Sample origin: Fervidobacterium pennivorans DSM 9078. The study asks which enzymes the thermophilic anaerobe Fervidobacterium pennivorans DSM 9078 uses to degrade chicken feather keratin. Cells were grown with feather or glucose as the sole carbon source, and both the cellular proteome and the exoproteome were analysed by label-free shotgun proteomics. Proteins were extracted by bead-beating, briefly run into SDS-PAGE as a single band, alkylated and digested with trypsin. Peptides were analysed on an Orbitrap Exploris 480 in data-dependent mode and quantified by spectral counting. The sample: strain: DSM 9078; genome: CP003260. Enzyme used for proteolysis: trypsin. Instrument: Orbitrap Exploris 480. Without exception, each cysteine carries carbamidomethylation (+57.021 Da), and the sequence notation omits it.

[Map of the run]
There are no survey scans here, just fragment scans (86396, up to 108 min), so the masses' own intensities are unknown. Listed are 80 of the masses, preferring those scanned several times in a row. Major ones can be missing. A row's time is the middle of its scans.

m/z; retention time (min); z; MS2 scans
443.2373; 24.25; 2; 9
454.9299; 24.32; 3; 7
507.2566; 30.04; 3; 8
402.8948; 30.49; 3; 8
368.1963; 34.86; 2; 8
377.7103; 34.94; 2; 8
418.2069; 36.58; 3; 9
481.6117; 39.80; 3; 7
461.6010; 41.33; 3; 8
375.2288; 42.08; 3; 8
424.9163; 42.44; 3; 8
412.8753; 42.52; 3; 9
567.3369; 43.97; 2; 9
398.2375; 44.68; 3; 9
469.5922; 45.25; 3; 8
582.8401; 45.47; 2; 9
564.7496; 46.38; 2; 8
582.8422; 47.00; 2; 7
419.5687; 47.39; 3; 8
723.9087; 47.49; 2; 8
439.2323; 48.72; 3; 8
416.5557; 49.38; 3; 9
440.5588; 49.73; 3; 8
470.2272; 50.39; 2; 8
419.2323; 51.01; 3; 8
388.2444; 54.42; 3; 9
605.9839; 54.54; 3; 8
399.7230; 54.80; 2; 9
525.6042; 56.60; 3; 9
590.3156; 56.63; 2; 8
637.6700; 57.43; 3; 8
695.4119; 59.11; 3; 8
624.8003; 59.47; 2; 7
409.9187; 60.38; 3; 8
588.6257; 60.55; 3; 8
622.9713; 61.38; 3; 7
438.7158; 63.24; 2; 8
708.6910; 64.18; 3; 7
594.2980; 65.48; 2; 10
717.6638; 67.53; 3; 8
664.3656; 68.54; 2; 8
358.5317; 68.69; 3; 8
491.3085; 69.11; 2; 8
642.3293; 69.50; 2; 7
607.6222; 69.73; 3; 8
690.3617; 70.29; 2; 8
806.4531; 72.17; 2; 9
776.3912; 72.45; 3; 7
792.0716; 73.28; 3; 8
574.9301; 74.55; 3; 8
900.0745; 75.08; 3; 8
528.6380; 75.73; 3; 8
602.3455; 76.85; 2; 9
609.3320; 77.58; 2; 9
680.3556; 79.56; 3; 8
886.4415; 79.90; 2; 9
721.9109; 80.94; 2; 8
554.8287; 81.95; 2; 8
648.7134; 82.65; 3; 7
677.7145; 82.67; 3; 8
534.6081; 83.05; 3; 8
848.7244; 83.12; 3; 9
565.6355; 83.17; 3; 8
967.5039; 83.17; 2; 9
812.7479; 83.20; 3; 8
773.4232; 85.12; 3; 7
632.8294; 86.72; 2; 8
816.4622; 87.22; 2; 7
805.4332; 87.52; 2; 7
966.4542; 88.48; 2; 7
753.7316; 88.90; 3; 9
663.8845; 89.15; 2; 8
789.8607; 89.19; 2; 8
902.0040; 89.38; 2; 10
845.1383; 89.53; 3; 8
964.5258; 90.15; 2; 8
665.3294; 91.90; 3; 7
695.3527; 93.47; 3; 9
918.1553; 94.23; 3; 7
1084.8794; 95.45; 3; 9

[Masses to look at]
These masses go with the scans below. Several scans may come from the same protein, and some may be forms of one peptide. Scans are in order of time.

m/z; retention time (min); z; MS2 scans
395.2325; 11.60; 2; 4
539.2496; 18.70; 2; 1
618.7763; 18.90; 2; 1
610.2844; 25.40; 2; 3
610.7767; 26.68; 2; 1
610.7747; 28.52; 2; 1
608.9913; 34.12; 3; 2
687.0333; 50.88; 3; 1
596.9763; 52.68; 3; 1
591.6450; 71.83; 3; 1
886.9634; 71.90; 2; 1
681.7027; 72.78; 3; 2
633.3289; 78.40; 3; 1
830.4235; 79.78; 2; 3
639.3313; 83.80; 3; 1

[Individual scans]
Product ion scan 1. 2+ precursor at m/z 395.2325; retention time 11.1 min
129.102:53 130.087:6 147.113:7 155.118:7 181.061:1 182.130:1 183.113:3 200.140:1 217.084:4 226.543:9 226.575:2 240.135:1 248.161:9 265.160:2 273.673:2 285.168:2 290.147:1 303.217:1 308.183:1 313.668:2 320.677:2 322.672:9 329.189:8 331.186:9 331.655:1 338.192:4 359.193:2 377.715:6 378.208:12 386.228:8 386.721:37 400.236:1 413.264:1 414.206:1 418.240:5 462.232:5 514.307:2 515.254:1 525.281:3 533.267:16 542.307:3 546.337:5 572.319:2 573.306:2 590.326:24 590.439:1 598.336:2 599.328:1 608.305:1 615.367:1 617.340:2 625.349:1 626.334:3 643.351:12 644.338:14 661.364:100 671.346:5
Call: KAGRETK
Match probability: 99%
Protein: Elongation factor Ts (tsf, H9UB54)
Assignments: 147.113 [y1] | 248.161 [y2] | 590.326 [y5] | 661.364 [y6] | 331.186 [y6^2+] | 200.140 [b2] | 413.264 [b4] | 542.307 [b5] | 643.351 [b6] | 129.102 [y1-18] | 130.087 [y1-17] | 359.193 [y3-18] | 572.319 [y5-18] | 573.306 [y5-17] | 644.338 [y6-17] | 322.672 [y6-17^2+] | 182.130 [b2-18] | 183.113 [b2-17] | 240.135 [b3-17] | 525.281 [b5-17] | 625.349 [b6-18] | 626.334 [b6-17] | 313.668 [b6-17^2+] | 386.228 [p-18^2+] | 386.721 [p-17^2+] | 285.168 [internal-AGR]

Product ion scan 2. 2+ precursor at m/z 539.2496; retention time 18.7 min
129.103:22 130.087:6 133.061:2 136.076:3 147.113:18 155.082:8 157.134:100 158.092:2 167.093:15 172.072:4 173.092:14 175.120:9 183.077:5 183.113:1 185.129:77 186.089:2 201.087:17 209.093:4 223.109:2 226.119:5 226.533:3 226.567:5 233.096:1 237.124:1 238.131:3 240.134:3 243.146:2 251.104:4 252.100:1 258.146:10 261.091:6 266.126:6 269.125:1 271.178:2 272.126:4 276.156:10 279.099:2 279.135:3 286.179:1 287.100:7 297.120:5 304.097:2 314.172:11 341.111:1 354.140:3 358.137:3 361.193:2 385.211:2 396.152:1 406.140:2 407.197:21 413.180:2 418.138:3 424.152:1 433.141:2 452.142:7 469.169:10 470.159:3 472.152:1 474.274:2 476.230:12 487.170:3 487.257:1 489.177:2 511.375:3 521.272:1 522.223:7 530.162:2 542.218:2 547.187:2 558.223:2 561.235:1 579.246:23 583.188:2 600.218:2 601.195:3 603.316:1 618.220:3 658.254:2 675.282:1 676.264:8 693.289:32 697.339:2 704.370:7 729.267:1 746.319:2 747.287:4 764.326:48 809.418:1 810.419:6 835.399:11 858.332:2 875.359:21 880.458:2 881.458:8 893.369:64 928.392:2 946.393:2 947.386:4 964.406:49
Call: LAEANGDMEK
Match probability: 99%
Protein: Elongation factor Ts (tsf, H9UB54)
Assignments: 147.113 [y1] | 276.156 [y2] | 407.197 [y3] | 522.223 [y4] | 579.246 [y5] | 693.289 [y6] | 764.326 [y7] | 893.369 [y8] | 964.406 [y9] | 185.129 [b2] | 314.172 [b3] | 385.211 [b4] | 129.103 [y1-18] | 130.087 [y1-17] | 258.146 [y2-18] | 561.235 [y5-18] | 675.282 [y6-18] | 676.264 [y6-17] | 746.319 [y7-18] | 875.359 [y8-18] | 946.393 [y9-18] | 947.386 [y9-17] | 157.134 [a2] | 286.179 [a3] | 158.092 [internal-AN-28] | 172.072 [internal-NG] | 173.092 [internal-AE-28] | 183.077 [internal-AE-18] | 186.089 [internal-AN] | 201.087 [internal-AE] | 233.096 [internal-ME-28] | 261.091 [internal-ME] | 272.126 [internal-AEA] | 287.100 [internal-NGD] | 304.097 [internal-GDM] | 358.137 [internal-ANGD] | 418.138 [internal-NGDM] | 433.141 [internal-GDME]

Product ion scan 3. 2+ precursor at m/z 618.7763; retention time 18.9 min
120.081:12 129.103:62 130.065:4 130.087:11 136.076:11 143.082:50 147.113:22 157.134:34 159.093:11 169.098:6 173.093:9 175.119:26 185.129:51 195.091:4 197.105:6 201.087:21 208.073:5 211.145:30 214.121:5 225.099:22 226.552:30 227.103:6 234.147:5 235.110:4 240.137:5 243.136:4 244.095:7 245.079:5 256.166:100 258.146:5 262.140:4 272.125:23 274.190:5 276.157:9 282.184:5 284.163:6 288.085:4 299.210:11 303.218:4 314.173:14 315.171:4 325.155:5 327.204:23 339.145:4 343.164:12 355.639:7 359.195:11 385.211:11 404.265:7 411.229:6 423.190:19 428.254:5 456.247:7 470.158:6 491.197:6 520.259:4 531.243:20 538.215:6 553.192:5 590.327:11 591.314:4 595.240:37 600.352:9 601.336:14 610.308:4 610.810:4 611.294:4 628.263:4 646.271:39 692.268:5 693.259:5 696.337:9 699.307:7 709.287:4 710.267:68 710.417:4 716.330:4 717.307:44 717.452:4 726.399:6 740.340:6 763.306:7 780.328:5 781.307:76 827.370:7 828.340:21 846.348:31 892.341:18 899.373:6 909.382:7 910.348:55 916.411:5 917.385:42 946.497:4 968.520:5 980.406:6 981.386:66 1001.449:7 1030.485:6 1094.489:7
Call: AALAEAN(deam)GDM(ox)EK
Match probability: 99%
Protein: Elongation factor Ts (tsf, H9UB54)
Assignments: 147.113 [y1] | 276.157 [y2] | 423.190 [y3] | 538.215 [y4] | 595.240 [y5] | 710.267 [y6] | 355.639 [y6^2+] | 781.307 [y7] | 910.348 [y8] | 981.386 [y9] | 491.197 [y9^2+] | 143.082 [b2] | 256.166 [b3] | 327.204 [b4] | 456.247 [b5] | 129.103 [y1-18] | 130.087 [y1-17] | 258.146 [y2-18] | 359.195 [y3-64] | 531.243 [y5-64] | 646.271 [y6-64] | 717.307 [y7-64] | 846.348 [y8-64] | 892.341 [y8-18] | 917.385 [y9-64] | 299.210 [a4] | 428.254 [a5] | 157.134 [internal-AL-28] | 173.093 [internal-AE-28] | 185.129 [internal-AL] | 201.087 [internal-AE] | 244.095 [internal-AN(deam)G] | 272.125 [internal-AEA] | 288.085 [internal-N(deam)GD] | 314.173 [internal-LAE] | 385.211 [internal-ALAE]

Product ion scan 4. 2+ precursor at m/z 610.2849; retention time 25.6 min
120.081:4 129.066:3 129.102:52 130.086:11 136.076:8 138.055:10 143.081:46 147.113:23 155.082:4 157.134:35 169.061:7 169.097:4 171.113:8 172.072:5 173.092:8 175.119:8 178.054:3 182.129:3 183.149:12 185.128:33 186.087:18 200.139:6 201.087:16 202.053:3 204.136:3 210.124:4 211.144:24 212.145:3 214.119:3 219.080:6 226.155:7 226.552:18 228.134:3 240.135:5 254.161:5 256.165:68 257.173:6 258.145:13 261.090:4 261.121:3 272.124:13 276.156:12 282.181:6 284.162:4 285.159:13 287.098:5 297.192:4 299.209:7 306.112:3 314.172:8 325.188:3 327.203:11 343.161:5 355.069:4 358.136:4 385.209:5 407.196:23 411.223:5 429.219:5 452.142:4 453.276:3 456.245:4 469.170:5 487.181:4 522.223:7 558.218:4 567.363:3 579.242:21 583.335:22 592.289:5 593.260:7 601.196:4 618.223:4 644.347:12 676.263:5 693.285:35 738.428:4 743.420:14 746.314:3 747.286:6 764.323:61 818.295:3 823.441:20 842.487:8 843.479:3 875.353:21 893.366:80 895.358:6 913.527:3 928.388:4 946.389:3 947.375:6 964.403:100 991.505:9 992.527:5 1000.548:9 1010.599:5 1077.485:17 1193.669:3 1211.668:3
Compared with scan 2, this peptide measures about 142.07 Da heavier. Shared peaks include that scan's y2, y3, y4, y5, y6, y7, y8 and y9. Moved by the same mass: scan 2's b2 to 327.203 (b4 here), b3 to 456.245 (b5 here).
Call: AALAEANGDMEK
Match probability: 99%
Protein: Elongation factor Ts (tsf, H9UB54)
Assignments: 147.113 [y1] | 276.156 [y2] | 407.196 [y3] | 522.223 [y4] | 579.242 [y5] | 693.285 [y6] | 764.323 [y7] | 893.366 [y8] | 964.403 [y9] | 1077.485 [y10] | 143.081 [b2] | 256.165 [b3] | 327.203 [b4] | 456.245 [b5] | 129.102 [y1-18] | 130.086 [y1-17] | 258.145 [y2-18] | 676.263 [y6-17] | 746.314 [y7-18] | 875.353 [y8-18] | 946.389 [y9-18] | 947.375 [y9-17] | 299.209 [a4] | 157.134 [internal-AL-28] | 172.072 [internal-NG] | 173.092 [internal-AE-28] | 185.128 [internal-AL] | 186.087 [internal-AN] | 201.087 [internal-AE] | 261.090 [internal-ME] | 272.124 [internal-AEA] | 287.098 [internal-NGD] | 314.172 [internal-LAE] | 358.136 [internal-ANGD] | 385.209 [internal-ALAE]

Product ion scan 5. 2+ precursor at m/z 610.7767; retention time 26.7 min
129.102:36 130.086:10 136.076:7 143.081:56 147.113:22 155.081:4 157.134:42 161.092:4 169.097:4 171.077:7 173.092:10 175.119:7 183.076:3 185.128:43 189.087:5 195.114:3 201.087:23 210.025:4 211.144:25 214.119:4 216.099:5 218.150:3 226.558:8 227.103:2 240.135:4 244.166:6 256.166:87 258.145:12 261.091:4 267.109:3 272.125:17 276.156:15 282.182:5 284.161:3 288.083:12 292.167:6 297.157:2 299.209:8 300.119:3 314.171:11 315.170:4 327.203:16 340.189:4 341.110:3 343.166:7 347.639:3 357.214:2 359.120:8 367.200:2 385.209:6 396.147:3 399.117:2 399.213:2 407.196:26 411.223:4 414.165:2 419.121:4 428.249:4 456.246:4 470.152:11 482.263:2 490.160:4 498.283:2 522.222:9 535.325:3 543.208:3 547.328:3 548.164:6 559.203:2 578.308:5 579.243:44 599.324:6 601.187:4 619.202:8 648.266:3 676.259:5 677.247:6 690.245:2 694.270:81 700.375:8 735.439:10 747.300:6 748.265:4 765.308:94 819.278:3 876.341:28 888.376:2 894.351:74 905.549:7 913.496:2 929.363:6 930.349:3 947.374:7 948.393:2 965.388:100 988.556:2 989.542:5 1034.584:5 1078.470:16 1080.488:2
Compared with scan 4, the neutral mass is about 0.98 Da heavier. Shared peaks include scan 4's b3, b4, b5, y1, y2, y3, y4 and y5. Moved by the same mass: scan 4's y6 to 694.270, y7 to 765.308, y8 to 894.351, y9 to 965.388, y10 to 1078.470.
Call: AALAEAN(deam)GDMEK
Match probability: 99%
Protein: Elongation factor Ts (tsf, H9UB54)
Assignments: 147.113 [y1] | 276.156 [y2] | 407.196 [y3] | 522.222 [y4] | 579.243 [y5] | 694.270 [y6] | 347.639 [y6^2+] | 765.308 [y7] | 894.351 [y8] | 965.388 [y9] | 1078.470 [y10] | 143.081 [b2] | 256.166 [b3] | 327.203 [b4] | 456.246 [b5] | 129.102 [y1-18] | 130.086 [y1-17] | 258.145 [y2-18] | 676.259 [y6-18] | 677.247 [y6-17] | 747.300 [y7-18] | 876.341 [y8-18] | 947.374 [y9-18] | 299.209 [a4] | 428.249 [a5] | 157.134 [internal-AL-28] | 173.092 [internal-AE-28] | 183.076 [internal-AE-18] | 185.128 [internal-AL] | 201.087 [internal-AE] | 261.091 [internal-ME] | 272.125 [internal-AEA] | 288.083 [internal-N(deam)GD] | 314.171 [internal-LAE] | 359.120 [internal-AN(deam)GD] | 385.209 [internal-ALAE] | 419.121 [internal-N(deam)GDM]

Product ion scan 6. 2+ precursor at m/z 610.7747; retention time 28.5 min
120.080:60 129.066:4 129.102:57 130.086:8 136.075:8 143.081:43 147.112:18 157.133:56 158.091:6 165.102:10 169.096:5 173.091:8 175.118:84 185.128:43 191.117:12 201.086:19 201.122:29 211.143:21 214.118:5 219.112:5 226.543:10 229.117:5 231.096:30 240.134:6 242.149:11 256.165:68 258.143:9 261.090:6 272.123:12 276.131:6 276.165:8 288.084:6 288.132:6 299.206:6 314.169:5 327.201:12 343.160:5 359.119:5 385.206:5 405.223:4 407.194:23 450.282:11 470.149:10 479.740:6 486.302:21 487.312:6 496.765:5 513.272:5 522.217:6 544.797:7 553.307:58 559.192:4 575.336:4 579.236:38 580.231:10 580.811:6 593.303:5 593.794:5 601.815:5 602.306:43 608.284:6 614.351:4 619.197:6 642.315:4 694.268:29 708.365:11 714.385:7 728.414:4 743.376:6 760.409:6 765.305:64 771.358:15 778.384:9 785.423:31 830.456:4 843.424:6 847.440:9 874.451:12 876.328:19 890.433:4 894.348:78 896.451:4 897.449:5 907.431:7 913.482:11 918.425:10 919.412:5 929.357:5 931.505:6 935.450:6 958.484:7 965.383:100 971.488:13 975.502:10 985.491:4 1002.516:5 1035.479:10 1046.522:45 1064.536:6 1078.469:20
The same precursor as scan 5, but 2 min later. The peaks in common include that scan's y3, y4, y5, y6, y7, y8, y9 and y10.
Call: AALAEAN(deam)GDMEK
Match probability: 98%
Protein: Elongation factor Ts (tsf, H9UB54)
Assignments: 147.112 [y1] | 407.194 [y3] | 522.217 [y4] | 579.236 [y5] | 694.268 [y6] | 765.305 [y7] | 894.348 [y8] | 965.383 [y9] | 1078.469 [y10] | 143.081 [b2] | 256.165 [b3] | 327.201 [b4] | 129.102 [y1-18] | 130.086 [y1-17] | 258.143 [y2-18] | 876.328 [y8-18] | 299.206 [a4] | 272.123 [internal-AEA] | 288.084 [internal-N(deam)GD] | 314.169 [internal-LAE] | 359.119 [internal-AN(deam)GD] | 385.206 [internal-ALAE]

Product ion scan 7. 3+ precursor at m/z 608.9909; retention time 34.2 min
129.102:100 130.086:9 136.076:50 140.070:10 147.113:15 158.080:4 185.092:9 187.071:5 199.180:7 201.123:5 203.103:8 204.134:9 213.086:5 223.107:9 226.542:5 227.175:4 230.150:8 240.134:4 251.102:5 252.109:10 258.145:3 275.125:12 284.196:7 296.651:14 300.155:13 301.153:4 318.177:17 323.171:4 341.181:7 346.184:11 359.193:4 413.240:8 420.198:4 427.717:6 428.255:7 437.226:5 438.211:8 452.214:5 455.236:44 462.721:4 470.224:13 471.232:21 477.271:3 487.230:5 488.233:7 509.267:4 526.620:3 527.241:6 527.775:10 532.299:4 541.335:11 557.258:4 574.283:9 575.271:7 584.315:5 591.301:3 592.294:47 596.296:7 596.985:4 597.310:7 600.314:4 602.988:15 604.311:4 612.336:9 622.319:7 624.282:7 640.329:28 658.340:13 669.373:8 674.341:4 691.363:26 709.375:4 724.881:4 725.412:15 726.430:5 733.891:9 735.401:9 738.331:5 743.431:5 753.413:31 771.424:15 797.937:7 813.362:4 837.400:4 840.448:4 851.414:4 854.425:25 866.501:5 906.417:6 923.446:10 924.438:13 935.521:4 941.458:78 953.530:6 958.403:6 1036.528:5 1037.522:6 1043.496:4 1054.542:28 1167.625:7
Call: ETKEGLIISYVHHNGK
Match probability: 99%
Protein: Elongation factor Ts (tsf, H9UB54)
Assignments: 147.113 [y1] | 204.134 [y2] | 318.177 [y3] | 455.236 [y4] | 592.294 [y5] | 296.651 [y5^2+] | 691.363 [y6] | 346.184 [y6^2+] | 854.425 [y7] | 427.717 [y7^2+] | 941.458 [y8] | 471.232 [y8^2+] | 1054.542 [y9] | 527.775 [y9^2+] | 1167.625 [y10] | 584.315 [y10^2+] | 669.373 [y12^2+] | 733.891 [y13^2+] | 797.937 [y14^2+] | 359.193 [b3] | 488.233 [b4] | 658.340 [b6] | 771.424 [b7] | 129.102 [y1-18] | 130.086 [y1-17] | 301.153 [y3-17] | 437.226 [y4-18] | 438.211 [y4-17] | 575.271 [y5-17] | 674.341 [y6-17] | 837.400 [y7-17] | 923.446 [y8-18] | 924.438 [y8-17] | 462.721 [y8-17^2+] | 1036.528 [y9-18] | 1037.522 [y9-17] | 724.881 [y13-18^2+] | 213.086 [b2-18] | 341.181 [b3-18] | 470.224 [b4-18] | 527.241 [b5-18] | 640.329 [b6-18] | 753.413 [b7-18] | 866.501 [b8-18] | 953.530 [b9-18] | 477.271 [b9-18^2+] | 203.103 [a2] | 743.431 [a7] | 602.988 [p-18^3+] | 187.071 [internal-EG] | 199.180 [internal-LI-28] | 201.123 [internal-IS] | 223.107 [internal-SY-28] | 227.175 [internal-LI] | 230.150 [internal-TK] | 240.134 [internal-KE-18] | 251.102 [internal-SY] | 252.109 [internal-HN] | 258.145 [internal-KE] | 275.125 [internal-HH] | 284.196 [internal-GLI] | 300.155 [internal-EGL] | 413.240 [internal-EGLI] | 487.230 [internal-SYVH] | 136.076 [Imm-Y]

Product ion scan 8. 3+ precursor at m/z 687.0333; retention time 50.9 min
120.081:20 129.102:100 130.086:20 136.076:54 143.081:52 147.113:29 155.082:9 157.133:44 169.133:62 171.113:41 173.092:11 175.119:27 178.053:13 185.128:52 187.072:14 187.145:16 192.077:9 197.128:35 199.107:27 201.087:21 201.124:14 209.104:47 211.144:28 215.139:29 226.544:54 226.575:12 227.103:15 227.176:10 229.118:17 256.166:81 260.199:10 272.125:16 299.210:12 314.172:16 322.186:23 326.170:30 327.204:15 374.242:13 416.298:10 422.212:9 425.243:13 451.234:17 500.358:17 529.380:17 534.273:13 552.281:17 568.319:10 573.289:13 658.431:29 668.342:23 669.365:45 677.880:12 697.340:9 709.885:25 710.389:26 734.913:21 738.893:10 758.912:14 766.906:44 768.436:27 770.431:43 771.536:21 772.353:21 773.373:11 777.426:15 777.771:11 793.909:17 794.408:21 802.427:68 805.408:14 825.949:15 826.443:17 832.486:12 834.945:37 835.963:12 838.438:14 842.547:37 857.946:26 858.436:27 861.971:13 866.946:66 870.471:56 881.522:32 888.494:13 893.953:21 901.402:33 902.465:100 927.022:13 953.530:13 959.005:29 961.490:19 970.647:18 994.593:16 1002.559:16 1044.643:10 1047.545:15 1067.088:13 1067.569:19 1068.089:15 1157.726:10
Relative to scan 3, this peptide measures about 822.54 Da heavier. The peaks in common include that scan's b2, b3, b4 and y1. Shifted by that mass, divided by the ion's charge: that scan's y6^2+ to 766.906 (y13^2+ here), y9^2+ to 902.465 (y16^2+ here).
Call: AALAEANGDM(ox)EKAIEILRK
Match probability: 99%
Protein: Elongation factor Ts (tsf, H9UB54)
Assignments: 147.113 [y1] | 416.298 [y3] | 529.380 [y4] | 658.431 [y5] | 842.547 [y7] | 970.647 [y8] | 709.885 [y12^2+] | 766.906 [y13^2+] | 802.427 [y14^2+] | 866.946 [y15^2+] | 902.465 [y16^2+] | 959.005 [y17^2+] | 143.081 [b2] | 256.166 [b3] | 327.204 [b4] | 129.102 [y1-18] | 130.086 [y1-17] | 734.913 [y13-64^2+] | 770.431 [y14-64^2+] | 793.909 [y14-17^2+] | 834.945 [y15-64^2+] | 857.946 [y15-18^2+] | 858.436 [y15-17^2+] | 870.471 [y16-64^2+] | 893.953 [y16-17^2+] | 299.210 [a4] | 272.125 [internal-AEA] | 314.172 [internal-LAE] | 710.389 [y12^2+ isotope] | 794.408 [y14-17^2+ isotope]

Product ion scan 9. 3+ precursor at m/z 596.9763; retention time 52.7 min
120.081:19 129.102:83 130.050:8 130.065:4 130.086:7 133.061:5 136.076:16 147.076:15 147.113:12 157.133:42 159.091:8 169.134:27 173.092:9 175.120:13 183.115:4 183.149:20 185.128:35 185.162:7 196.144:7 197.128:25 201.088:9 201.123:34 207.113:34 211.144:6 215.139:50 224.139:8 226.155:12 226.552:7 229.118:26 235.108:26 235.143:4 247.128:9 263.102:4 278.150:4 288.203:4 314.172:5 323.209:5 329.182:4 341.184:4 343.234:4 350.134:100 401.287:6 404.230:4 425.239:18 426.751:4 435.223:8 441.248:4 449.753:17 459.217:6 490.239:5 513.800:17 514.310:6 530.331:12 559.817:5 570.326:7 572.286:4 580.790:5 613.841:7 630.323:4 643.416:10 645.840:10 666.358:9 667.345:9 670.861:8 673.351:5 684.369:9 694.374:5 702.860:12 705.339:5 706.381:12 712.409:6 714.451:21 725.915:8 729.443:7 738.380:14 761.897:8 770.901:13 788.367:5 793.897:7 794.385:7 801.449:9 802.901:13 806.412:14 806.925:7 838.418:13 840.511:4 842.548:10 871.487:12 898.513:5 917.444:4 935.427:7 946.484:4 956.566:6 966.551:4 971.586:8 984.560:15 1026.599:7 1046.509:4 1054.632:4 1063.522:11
Call: LAEANGDM(ox)EKAIEILR
Match probability: 99%
Protein: Elongation factor Ts (tsf, H9UB54)
Assignments: 175.120 [y1] | 288.203 [y2] | 401.287 [y3] | 530.331 [y4] | 643.416 [y5] | 714.451 [y6] | 842.548 [y7] | 971.586 [y8] | 559.817 [y9^2+] | 645.840 [y11^2+] | 702.860 [y12^2+] | 738.380 [y13^2+] | 802.901 [y14^2+] | 838.418 [y15^2+] | 185.128 [b2] | 314.172 [b3] | 1054.632 [y9-64] | 613.841 [y11-64^2+] | 670.861 [y12-64^2+] | 706.381 [y13-64^2+] | 770.901 [y14-64^2+] | 793.897 [y14-18^2+] | 794.385 [y14-17^2+] | 157.133 [a2] | 329.182 [internal-EKA]

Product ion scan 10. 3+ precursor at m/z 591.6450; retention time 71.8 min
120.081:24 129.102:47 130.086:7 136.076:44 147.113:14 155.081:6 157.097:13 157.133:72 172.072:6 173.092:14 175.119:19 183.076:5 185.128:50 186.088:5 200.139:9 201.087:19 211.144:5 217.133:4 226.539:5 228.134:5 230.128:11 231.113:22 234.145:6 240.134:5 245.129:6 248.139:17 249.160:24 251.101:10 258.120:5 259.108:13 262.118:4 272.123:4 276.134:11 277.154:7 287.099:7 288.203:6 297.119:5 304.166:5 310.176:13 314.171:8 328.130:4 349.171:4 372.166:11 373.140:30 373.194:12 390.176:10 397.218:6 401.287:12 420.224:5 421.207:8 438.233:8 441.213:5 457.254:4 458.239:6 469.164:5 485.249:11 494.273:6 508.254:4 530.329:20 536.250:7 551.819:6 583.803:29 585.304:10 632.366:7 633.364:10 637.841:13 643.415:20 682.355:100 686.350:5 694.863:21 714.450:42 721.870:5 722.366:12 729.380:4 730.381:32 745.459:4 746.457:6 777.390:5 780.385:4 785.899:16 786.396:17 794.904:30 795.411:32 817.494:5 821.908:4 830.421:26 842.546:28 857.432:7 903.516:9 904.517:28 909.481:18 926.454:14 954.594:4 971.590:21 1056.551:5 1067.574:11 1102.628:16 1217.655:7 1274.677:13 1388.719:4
Compared with scan 9, the neutral mass is about 15.99 Da lighter. Recurring here: that scan's y1, y2, y3, y4, y5, y6, y7 and y8. Moved by the same mass, divided by the ion's charge: scan 9's y9^2+ to 551.819, y11^2+ to 637.841, y12^2+ to 694.863, y13^2+ to 730.381, y14^2+ to 794.904.
Call: LAEANGDMEKAIEILR
Match probability: 99%
Protein: Elongation factor Ts (tsf, H9UB54)
Assignments: 175.119 [y1] | 288.203 [y2] | 401.287 [y3] | 530.329 [y4] | 643.415 [y5] | 714.450 [y6] | 842.546 [y7] | 971.590 [y8] | 1102.628 [y9] | 551.819 [y9^2+] | 1217.655 [y10] | 1274.677 [y11] | 637.841 [y11^2+] | 1388.719 [y12] | 694.863 [y12^2+] | 730.381 [y13^2+] | 794.904 [y14^2+] | 830.421 [y15^2+] | 185.128 [b2] | 314.171 [b3] | 686.350 [y12-17^2+] | 721.870 [y13-17^2+] | 785.899 [y14-18^2+] | 786.396 [y14-17^2+] | 821.908 [y15-17^2+] | 157.133 [a2] | 272.123 [internal-AEA] | 287.099 [internal-NGD] | 795.411 [y14^2+ isotope]

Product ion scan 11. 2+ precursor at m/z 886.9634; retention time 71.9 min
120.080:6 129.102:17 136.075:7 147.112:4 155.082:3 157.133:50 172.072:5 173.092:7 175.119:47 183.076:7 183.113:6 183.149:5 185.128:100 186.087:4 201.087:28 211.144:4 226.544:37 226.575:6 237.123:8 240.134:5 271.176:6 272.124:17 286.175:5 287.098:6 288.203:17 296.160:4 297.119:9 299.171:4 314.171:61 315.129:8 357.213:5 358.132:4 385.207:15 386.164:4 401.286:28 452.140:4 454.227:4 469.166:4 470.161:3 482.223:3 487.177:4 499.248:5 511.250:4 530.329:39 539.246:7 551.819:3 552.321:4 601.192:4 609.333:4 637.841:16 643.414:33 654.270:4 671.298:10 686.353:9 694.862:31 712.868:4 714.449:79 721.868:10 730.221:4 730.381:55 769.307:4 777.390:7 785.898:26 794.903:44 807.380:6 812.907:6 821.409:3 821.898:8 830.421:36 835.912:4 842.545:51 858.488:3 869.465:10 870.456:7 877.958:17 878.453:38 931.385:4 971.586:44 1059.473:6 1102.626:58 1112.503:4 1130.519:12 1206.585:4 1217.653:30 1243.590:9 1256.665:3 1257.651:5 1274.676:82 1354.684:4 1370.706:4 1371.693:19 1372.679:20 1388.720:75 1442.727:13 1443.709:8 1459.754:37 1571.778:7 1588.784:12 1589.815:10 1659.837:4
Same neutral mass as scan 10, in a different charge state and at about the same time. Shared peaks include that scan's y10, y11, y11^2+, y12, y12^2+, y13^2+, y14^2+ and y15^2+.
Call: LAEANGDMEKAIEILR
Match probability: 99%
Protein: Elongation factor Ts (tsf, H9UB54)
Assignments: 175.119 [y1] | 288.203 [y2] | 401.286 [y3] | 530.329 [y4] | 643.414 [y5] | 714.449 [y6] | 842.545 [y7] | 971.586 [y8] | 1102.626 [y9] | 551.819 [y9^2+] | 1217.653 [y10] | 609.333 [y10^2+] | 1274.676 [y11] | 637.841 [y11^2+] | 1388.720 [y12] | 694.862 [y12^2+] | 1459.754 [y13] | 730.381 [y13^2+] | 1588.784 [y14] | 794.903 [y14^2+] | 1659.837 [y15] | 830.421 [y15^2+] | 185.128 [b2] | 314.171 [b3] | 385.207 [b4] | 499.248 [b5] | 671.298 [b7] | 931.385 [b9] | 1059.473 [b10] | 1130.519 [b11] | 1243.590 [b12] | 271.176 [y2-17] | 1256.665 [y11-18] | 1257.651 [y11-17] | 1370.706 [y12-18] | 1371.693 [y12-17] | 686.353 [y12-17^2+] | 1442.727 [y13-17] | 721.868 [y13-17^2+] | 1571.778 [y14-17] | 785.898 [y14-18^2+] | 821.409 [y15-18^2+] | 296.160 [b3-18] | 482.223 [b5-17] | 539.246 [b6-17] | 654.270 [b7-17] | 1112.503 [b11-18] | 157.133 [a2] | 286.175 [a3] | 357.213 [a4] | 877.958 [p-18^2+] | 878.453 [p-17^2+] | 172.072 [internal-NG] | 173.092 [internal-AE-28] | 183.076 [internal-AE-18] | 186.087 [internal-AN] | 201.087 [internal-AE] | 272.124 [internal-AEA] | 287.098 [internal-NGD] | 297.119 [internal-EAN-18] | 315.129 [internal-EAN] | 358.132 [internal-ANGD] | 386.164 [internal-AEAN] | 552.321 [y9^2+ isotope]

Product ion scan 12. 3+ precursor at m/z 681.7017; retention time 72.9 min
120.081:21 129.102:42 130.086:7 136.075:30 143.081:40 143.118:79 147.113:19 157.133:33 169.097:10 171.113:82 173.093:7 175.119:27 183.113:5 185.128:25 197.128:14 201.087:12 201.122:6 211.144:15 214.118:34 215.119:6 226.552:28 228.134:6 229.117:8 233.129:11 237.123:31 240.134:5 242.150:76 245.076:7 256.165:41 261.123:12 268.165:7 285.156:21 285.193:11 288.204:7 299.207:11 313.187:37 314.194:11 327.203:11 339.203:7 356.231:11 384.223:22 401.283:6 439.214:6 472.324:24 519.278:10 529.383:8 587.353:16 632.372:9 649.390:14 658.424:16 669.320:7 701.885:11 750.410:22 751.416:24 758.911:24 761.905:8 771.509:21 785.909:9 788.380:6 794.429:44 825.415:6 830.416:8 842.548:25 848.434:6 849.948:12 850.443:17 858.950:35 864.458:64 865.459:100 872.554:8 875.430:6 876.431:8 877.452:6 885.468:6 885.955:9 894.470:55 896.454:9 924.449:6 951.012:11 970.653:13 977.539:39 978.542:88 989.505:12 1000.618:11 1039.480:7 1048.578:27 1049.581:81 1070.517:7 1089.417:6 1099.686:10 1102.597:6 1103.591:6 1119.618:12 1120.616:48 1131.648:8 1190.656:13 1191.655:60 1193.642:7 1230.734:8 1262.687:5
Compared with scan 8, this peptide measures about 15.99 Da lighter. The peaks in common include that scan's b2, b3, b4, y1, y4, y5 and y7. Moved by the same mass, divided by the ion's charge: that scan's y12^2+ to 701.885, y13^2+ to 758.911, y14^2+ to 794.429, y15^2+ to 858.950, y16^2+ to 894.470.
Call: AALAEANGDMEKAIEILRK
Match probability: 99%
Protein: Elongation factor Ts (tsf, H9UB54)
Assignments: 147.113 [y1] | 529.383 [y4] | 658.424 [y5] | 771.509 [y6] | 842.548 [y7] | 1099.686 [y9] | 1230.734 [y10] | 701.885 [y12^2+] | 758.911 [y13^2+] | 794.429 [y14^2+] | 858.950 [y15^2+] | 894.470 [y16^2+] | 951.012 [y17^2+] | 143.081 [b2] | 256.165 [b3] | 327.203 [b4] | 129.102 [y1-18] | 130.086 [y1-17] | 849.948 [y15-18^2+] | 850.443 [y15-17^2+] | 885.468 [y16-18^2+] | 885.955 [y16-17^2+] | 299.207 [a4]
Further peaks fit a co-eluting peptide: AVAAAINYDALIR, charge 2, m/z 680.88; its peaks: 171.113 [b2] | 175.119 [y1] | 242.150 [b3] | 288.204 [y2] | 313.187 [b4] | 384.223 [b5] | 472.324 [y4] | 587.353 [y5] | 750.410 [y6] | 864.458 [y7] | 977.539 [y8] | 1048.578 [y9] | 1119.618 [y10] | 1190.656 [y11]

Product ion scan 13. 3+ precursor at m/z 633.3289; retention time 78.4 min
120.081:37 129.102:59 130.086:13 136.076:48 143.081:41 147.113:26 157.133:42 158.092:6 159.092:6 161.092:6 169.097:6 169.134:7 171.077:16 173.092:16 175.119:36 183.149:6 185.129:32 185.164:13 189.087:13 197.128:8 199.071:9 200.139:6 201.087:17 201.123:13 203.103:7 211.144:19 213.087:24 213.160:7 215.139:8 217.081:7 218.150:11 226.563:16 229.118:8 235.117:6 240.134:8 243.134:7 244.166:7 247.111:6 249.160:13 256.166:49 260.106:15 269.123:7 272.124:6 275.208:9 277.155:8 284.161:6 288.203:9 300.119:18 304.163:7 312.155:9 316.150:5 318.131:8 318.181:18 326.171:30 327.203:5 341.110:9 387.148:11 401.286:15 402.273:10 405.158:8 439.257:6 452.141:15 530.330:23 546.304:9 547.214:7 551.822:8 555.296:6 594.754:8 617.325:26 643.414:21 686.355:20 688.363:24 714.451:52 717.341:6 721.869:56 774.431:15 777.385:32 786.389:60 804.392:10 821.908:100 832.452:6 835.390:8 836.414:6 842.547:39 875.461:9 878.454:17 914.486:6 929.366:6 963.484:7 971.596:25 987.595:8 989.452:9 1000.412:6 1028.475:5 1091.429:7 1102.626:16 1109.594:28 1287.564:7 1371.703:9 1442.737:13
Against scan 10, this peptide measures about 125.05 Da heavier. Shared peaks include that scan's y3, y4, y5, y6, y7, y8, y9 and y9^2+.
Call: AALAEAN(-nh3)GDMEKAIEILR
Match probability: 70%
Other candidates: another sequence or form [30%]
Protein: Elongation factor Ts (tsf, H9UB54), if the peptide is right
Assignments: 175.119 [y1] | 288.203 [y2] | 401.286 [y3] | 530.330 [y4] | 643.414 [y5] | 714.451 [y6] | 842.547 [y7] | 971.596 [y8] | 1102.626 [y9] | 551.822 [y9^2+] | 1371.703 [y12] | 686.355 [y12^2+] | 1442.737 [y13] | 721.869 [y13^2+] | 786.389 [y14^2+] | 821.908 [y15^2+] | 878.454 [y16^2+] | 143.081 [b2] | 256.166 [b3] | 327.203 [b4] | 158.092 [y1-17] | 777.385 [y14-18^2+] | 272.124 [internal-AEA] | 341.110 [internal-AN(-nh3)GD]

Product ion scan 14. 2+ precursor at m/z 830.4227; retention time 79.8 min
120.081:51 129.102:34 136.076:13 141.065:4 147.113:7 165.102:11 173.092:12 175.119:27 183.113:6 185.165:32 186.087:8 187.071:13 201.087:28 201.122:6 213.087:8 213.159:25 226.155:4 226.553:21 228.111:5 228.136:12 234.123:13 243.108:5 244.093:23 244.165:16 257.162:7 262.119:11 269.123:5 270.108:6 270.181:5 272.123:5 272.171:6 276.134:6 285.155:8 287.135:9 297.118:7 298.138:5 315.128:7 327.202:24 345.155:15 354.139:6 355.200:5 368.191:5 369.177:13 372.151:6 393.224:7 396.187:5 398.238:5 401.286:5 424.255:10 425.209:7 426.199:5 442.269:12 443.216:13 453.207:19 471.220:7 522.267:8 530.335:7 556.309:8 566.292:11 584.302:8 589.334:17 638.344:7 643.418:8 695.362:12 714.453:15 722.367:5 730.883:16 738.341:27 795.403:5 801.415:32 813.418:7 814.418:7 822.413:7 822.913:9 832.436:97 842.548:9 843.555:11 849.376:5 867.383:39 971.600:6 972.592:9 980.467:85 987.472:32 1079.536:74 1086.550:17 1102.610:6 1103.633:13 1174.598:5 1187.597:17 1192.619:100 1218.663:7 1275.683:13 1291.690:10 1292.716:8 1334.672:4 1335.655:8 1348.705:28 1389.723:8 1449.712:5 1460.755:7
Compared with scan 11, the neutral mass is about 113.08 Da lighter. The peaks in common include that scan's y1, y3, y4, y5, y6, y7, y8 and y9. Moved by the same mass: scan 11's b3 to 201.087 (b2 here), b4 to 272.123 (b3 here).
Call: AEANGDMEKAIEILR
Match probability: 90%
Protein: Elongation factor Ts (tsf, H9UB54)
Assignments: 175.119 [y1] | 401.286 [y3] | 530.335 [y4] | 643.418 [y5] | 714.453 [y6] | 842.548 [y7] | 971.600 [y8] | 1102.610 [y9] | 201.087 [b2] | 272.123 [b3] | 173.092 [a2]

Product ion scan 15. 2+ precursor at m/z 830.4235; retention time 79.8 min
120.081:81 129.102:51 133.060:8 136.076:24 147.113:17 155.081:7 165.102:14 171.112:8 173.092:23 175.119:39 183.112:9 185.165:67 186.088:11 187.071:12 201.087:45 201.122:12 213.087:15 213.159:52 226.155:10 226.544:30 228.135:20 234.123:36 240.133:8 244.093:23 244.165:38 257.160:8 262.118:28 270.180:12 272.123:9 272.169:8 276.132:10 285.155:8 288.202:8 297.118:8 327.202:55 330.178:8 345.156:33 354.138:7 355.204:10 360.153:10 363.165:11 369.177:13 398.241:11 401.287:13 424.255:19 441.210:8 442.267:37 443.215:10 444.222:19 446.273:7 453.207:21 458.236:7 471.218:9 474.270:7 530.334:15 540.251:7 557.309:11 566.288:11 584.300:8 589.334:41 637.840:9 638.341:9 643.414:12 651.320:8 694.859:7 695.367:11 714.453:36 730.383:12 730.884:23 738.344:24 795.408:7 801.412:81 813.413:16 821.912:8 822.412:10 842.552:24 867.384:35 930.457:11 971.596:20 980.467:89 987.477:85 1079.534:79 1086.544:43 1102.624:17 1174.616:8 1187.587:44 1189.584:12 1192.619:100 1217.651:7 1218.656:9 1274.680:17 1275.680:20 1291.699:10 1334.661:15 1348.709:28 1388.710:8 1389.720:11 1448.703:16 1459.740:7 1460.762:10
Same precursor as scan 14 and at about the same time. Recurring here: that scan's y1, y3, y4, y5, y6, y7, y8 and y9.
Call: AEANGDMEKAIEILR
Match probability: 99%
Protein: Elongation factor Ts (tsf, H9UB54)
Assignments: 175.119 [y1] | 288.202 [y2] | 401.287 [y3] | 530.334 [y4] | 643.414 [y5] | 714.453 [y6] | 842.552 [y7] | 971.596 [y8] | 1102.624 [y9] | 1217.651 [y10] | 1274.680 [y11] | 637.840 [y11^2+] | 1388.710 [y12] | 694.859 [y12^2+] | 1459.740 [y13] | 730.383 [y13^2+] | 201.087 [b2] | 272.123 [b3] | 173.092 [a2] | 821.912 [p-17^2+] | 638.341 [y11^2+ isotope] | 695.367 [y12^2+ isotope] | 822.412 [p-17^2+ isotope] | 1218.656 [y10 isotope] | 1275.680 [y11 isotope] | 1389.720 [y12 isotope]

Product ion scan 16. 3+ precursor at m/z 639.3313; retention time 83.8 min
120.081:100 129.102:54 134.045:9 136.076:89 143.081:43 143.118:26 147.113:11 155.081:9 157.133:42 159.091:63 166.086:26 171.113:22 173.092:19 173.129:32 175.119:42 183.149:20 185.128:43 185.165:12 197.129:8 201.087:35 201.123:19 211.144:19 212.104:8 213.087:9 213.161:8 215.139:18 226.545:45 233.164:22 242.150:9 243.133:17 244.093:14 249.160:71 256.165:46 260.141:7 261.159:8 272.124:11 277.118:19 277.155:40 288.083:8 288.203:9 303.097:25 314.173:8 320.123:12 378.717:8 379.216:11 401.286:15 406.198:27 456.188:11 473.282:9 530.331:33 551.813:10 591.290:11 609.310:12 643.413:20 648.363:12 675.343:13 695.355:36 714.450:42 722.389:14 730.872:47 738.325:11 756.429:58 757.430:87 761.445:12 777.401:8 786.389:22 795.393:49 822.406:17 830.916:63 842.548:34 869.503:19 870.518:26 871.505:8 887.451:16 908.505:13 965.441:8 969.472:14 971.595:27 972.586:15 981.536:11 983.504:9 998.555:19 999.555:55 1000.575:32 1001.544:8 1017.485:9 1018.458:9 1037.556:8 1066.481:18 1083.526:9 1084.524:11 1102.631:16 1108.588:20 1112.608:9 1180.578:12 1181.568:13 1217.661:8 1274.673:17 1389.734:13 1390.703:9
Against scan 5, the neutral mass is about 695.43 Da heavier. Recurring here: that scan's b2 and b3. Moved by the same mass: that scan's y1 to 842.548 (y7 here), y2 to 971.595 (y8 here), y3 to 1102.631 (y9 here), y4 to 1217.661 (y10 here), y5 to 1274.673 (y11 here).
Call: AALAEAN(deam)GDMEKAIEILR
Match probability: 99%
Protein: Elongation factor Ts (tsf, H9UB54)
Assignments: 175.119 [y1] | 288.203 [y2] | 401.286 [y3] | 530.331 [y4] | 643.413 [y5] | 714.450 [y6] | 842.548 [y7] | 971.595 [y8] | 1102.631 [y9] | 551.813 [y9^2+] | 1217.661 [y10] | 1274.673 [y11] | 695.355 [y12^2+] | 730.872 [y13^2+] | 795.393 [y14^2+] | 830.916 [y15^2+] | 887.451 [y16^2+] | 143.081 [b2] | 256.165 [b3] | 786.389 [y14-18^2+] | 822.406 [y15-17^2+] | 244.093 [internal-AN(deam)G] | 272.124 [internal-AEA] | 288.083 [internal-N(deam)GD] | 314.173 [internal-LAE]

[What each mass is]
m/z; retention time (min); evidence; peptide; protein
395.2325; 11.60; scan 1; KAGRETK; tsf
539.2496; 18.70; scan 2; LAEANGDMEK; tsf
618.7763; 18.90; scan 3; AALAEAN(deam)GDM(ox)EK; tsf
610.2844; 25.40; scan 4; AALAEANGDMEK; tsf
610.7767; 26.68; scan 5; AALAEAN(deam)GDMEK; tsf
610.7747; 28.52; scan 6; AALAEAN(deam)GDMEK; tsf
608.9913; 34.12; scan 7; ETKEGLIISYVHHNGK; tsf
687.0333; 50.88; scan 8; AALAEANGDM(ox)EKAIEILRK; tsf
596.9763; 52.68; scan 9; LAEANGDM(ox)EKAIEILR; tsf
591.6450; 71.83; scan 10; LAEANGDMEKAIEILR; tsf
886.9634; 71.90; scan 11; LAEANGDMEKAIEILR; tsf
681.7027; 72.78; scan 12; AALAEANGDMEKAIEILRK; tsf
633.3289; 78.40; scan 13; AALAEAN(-nh3)GDMEKAIEILR (uncertain); tsf, if the peptide is right
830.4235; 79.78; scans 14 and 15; AEANGDMEKAIEILR; tsf
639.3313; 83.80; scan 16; AALAEAN(deam)GDMEKAIEILR; tsf

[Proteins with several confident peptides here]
- Scans 1, 2, 3, 4, 5, 6, 7, 8, 9, 10, 11, 12, 14, 15 and 16: 8 peptides of Elongation factor Ts (tsf, H9UB54). These scans cover residues 24-42 and 51-70 of its 197 residues. Scan 13 may belong here too.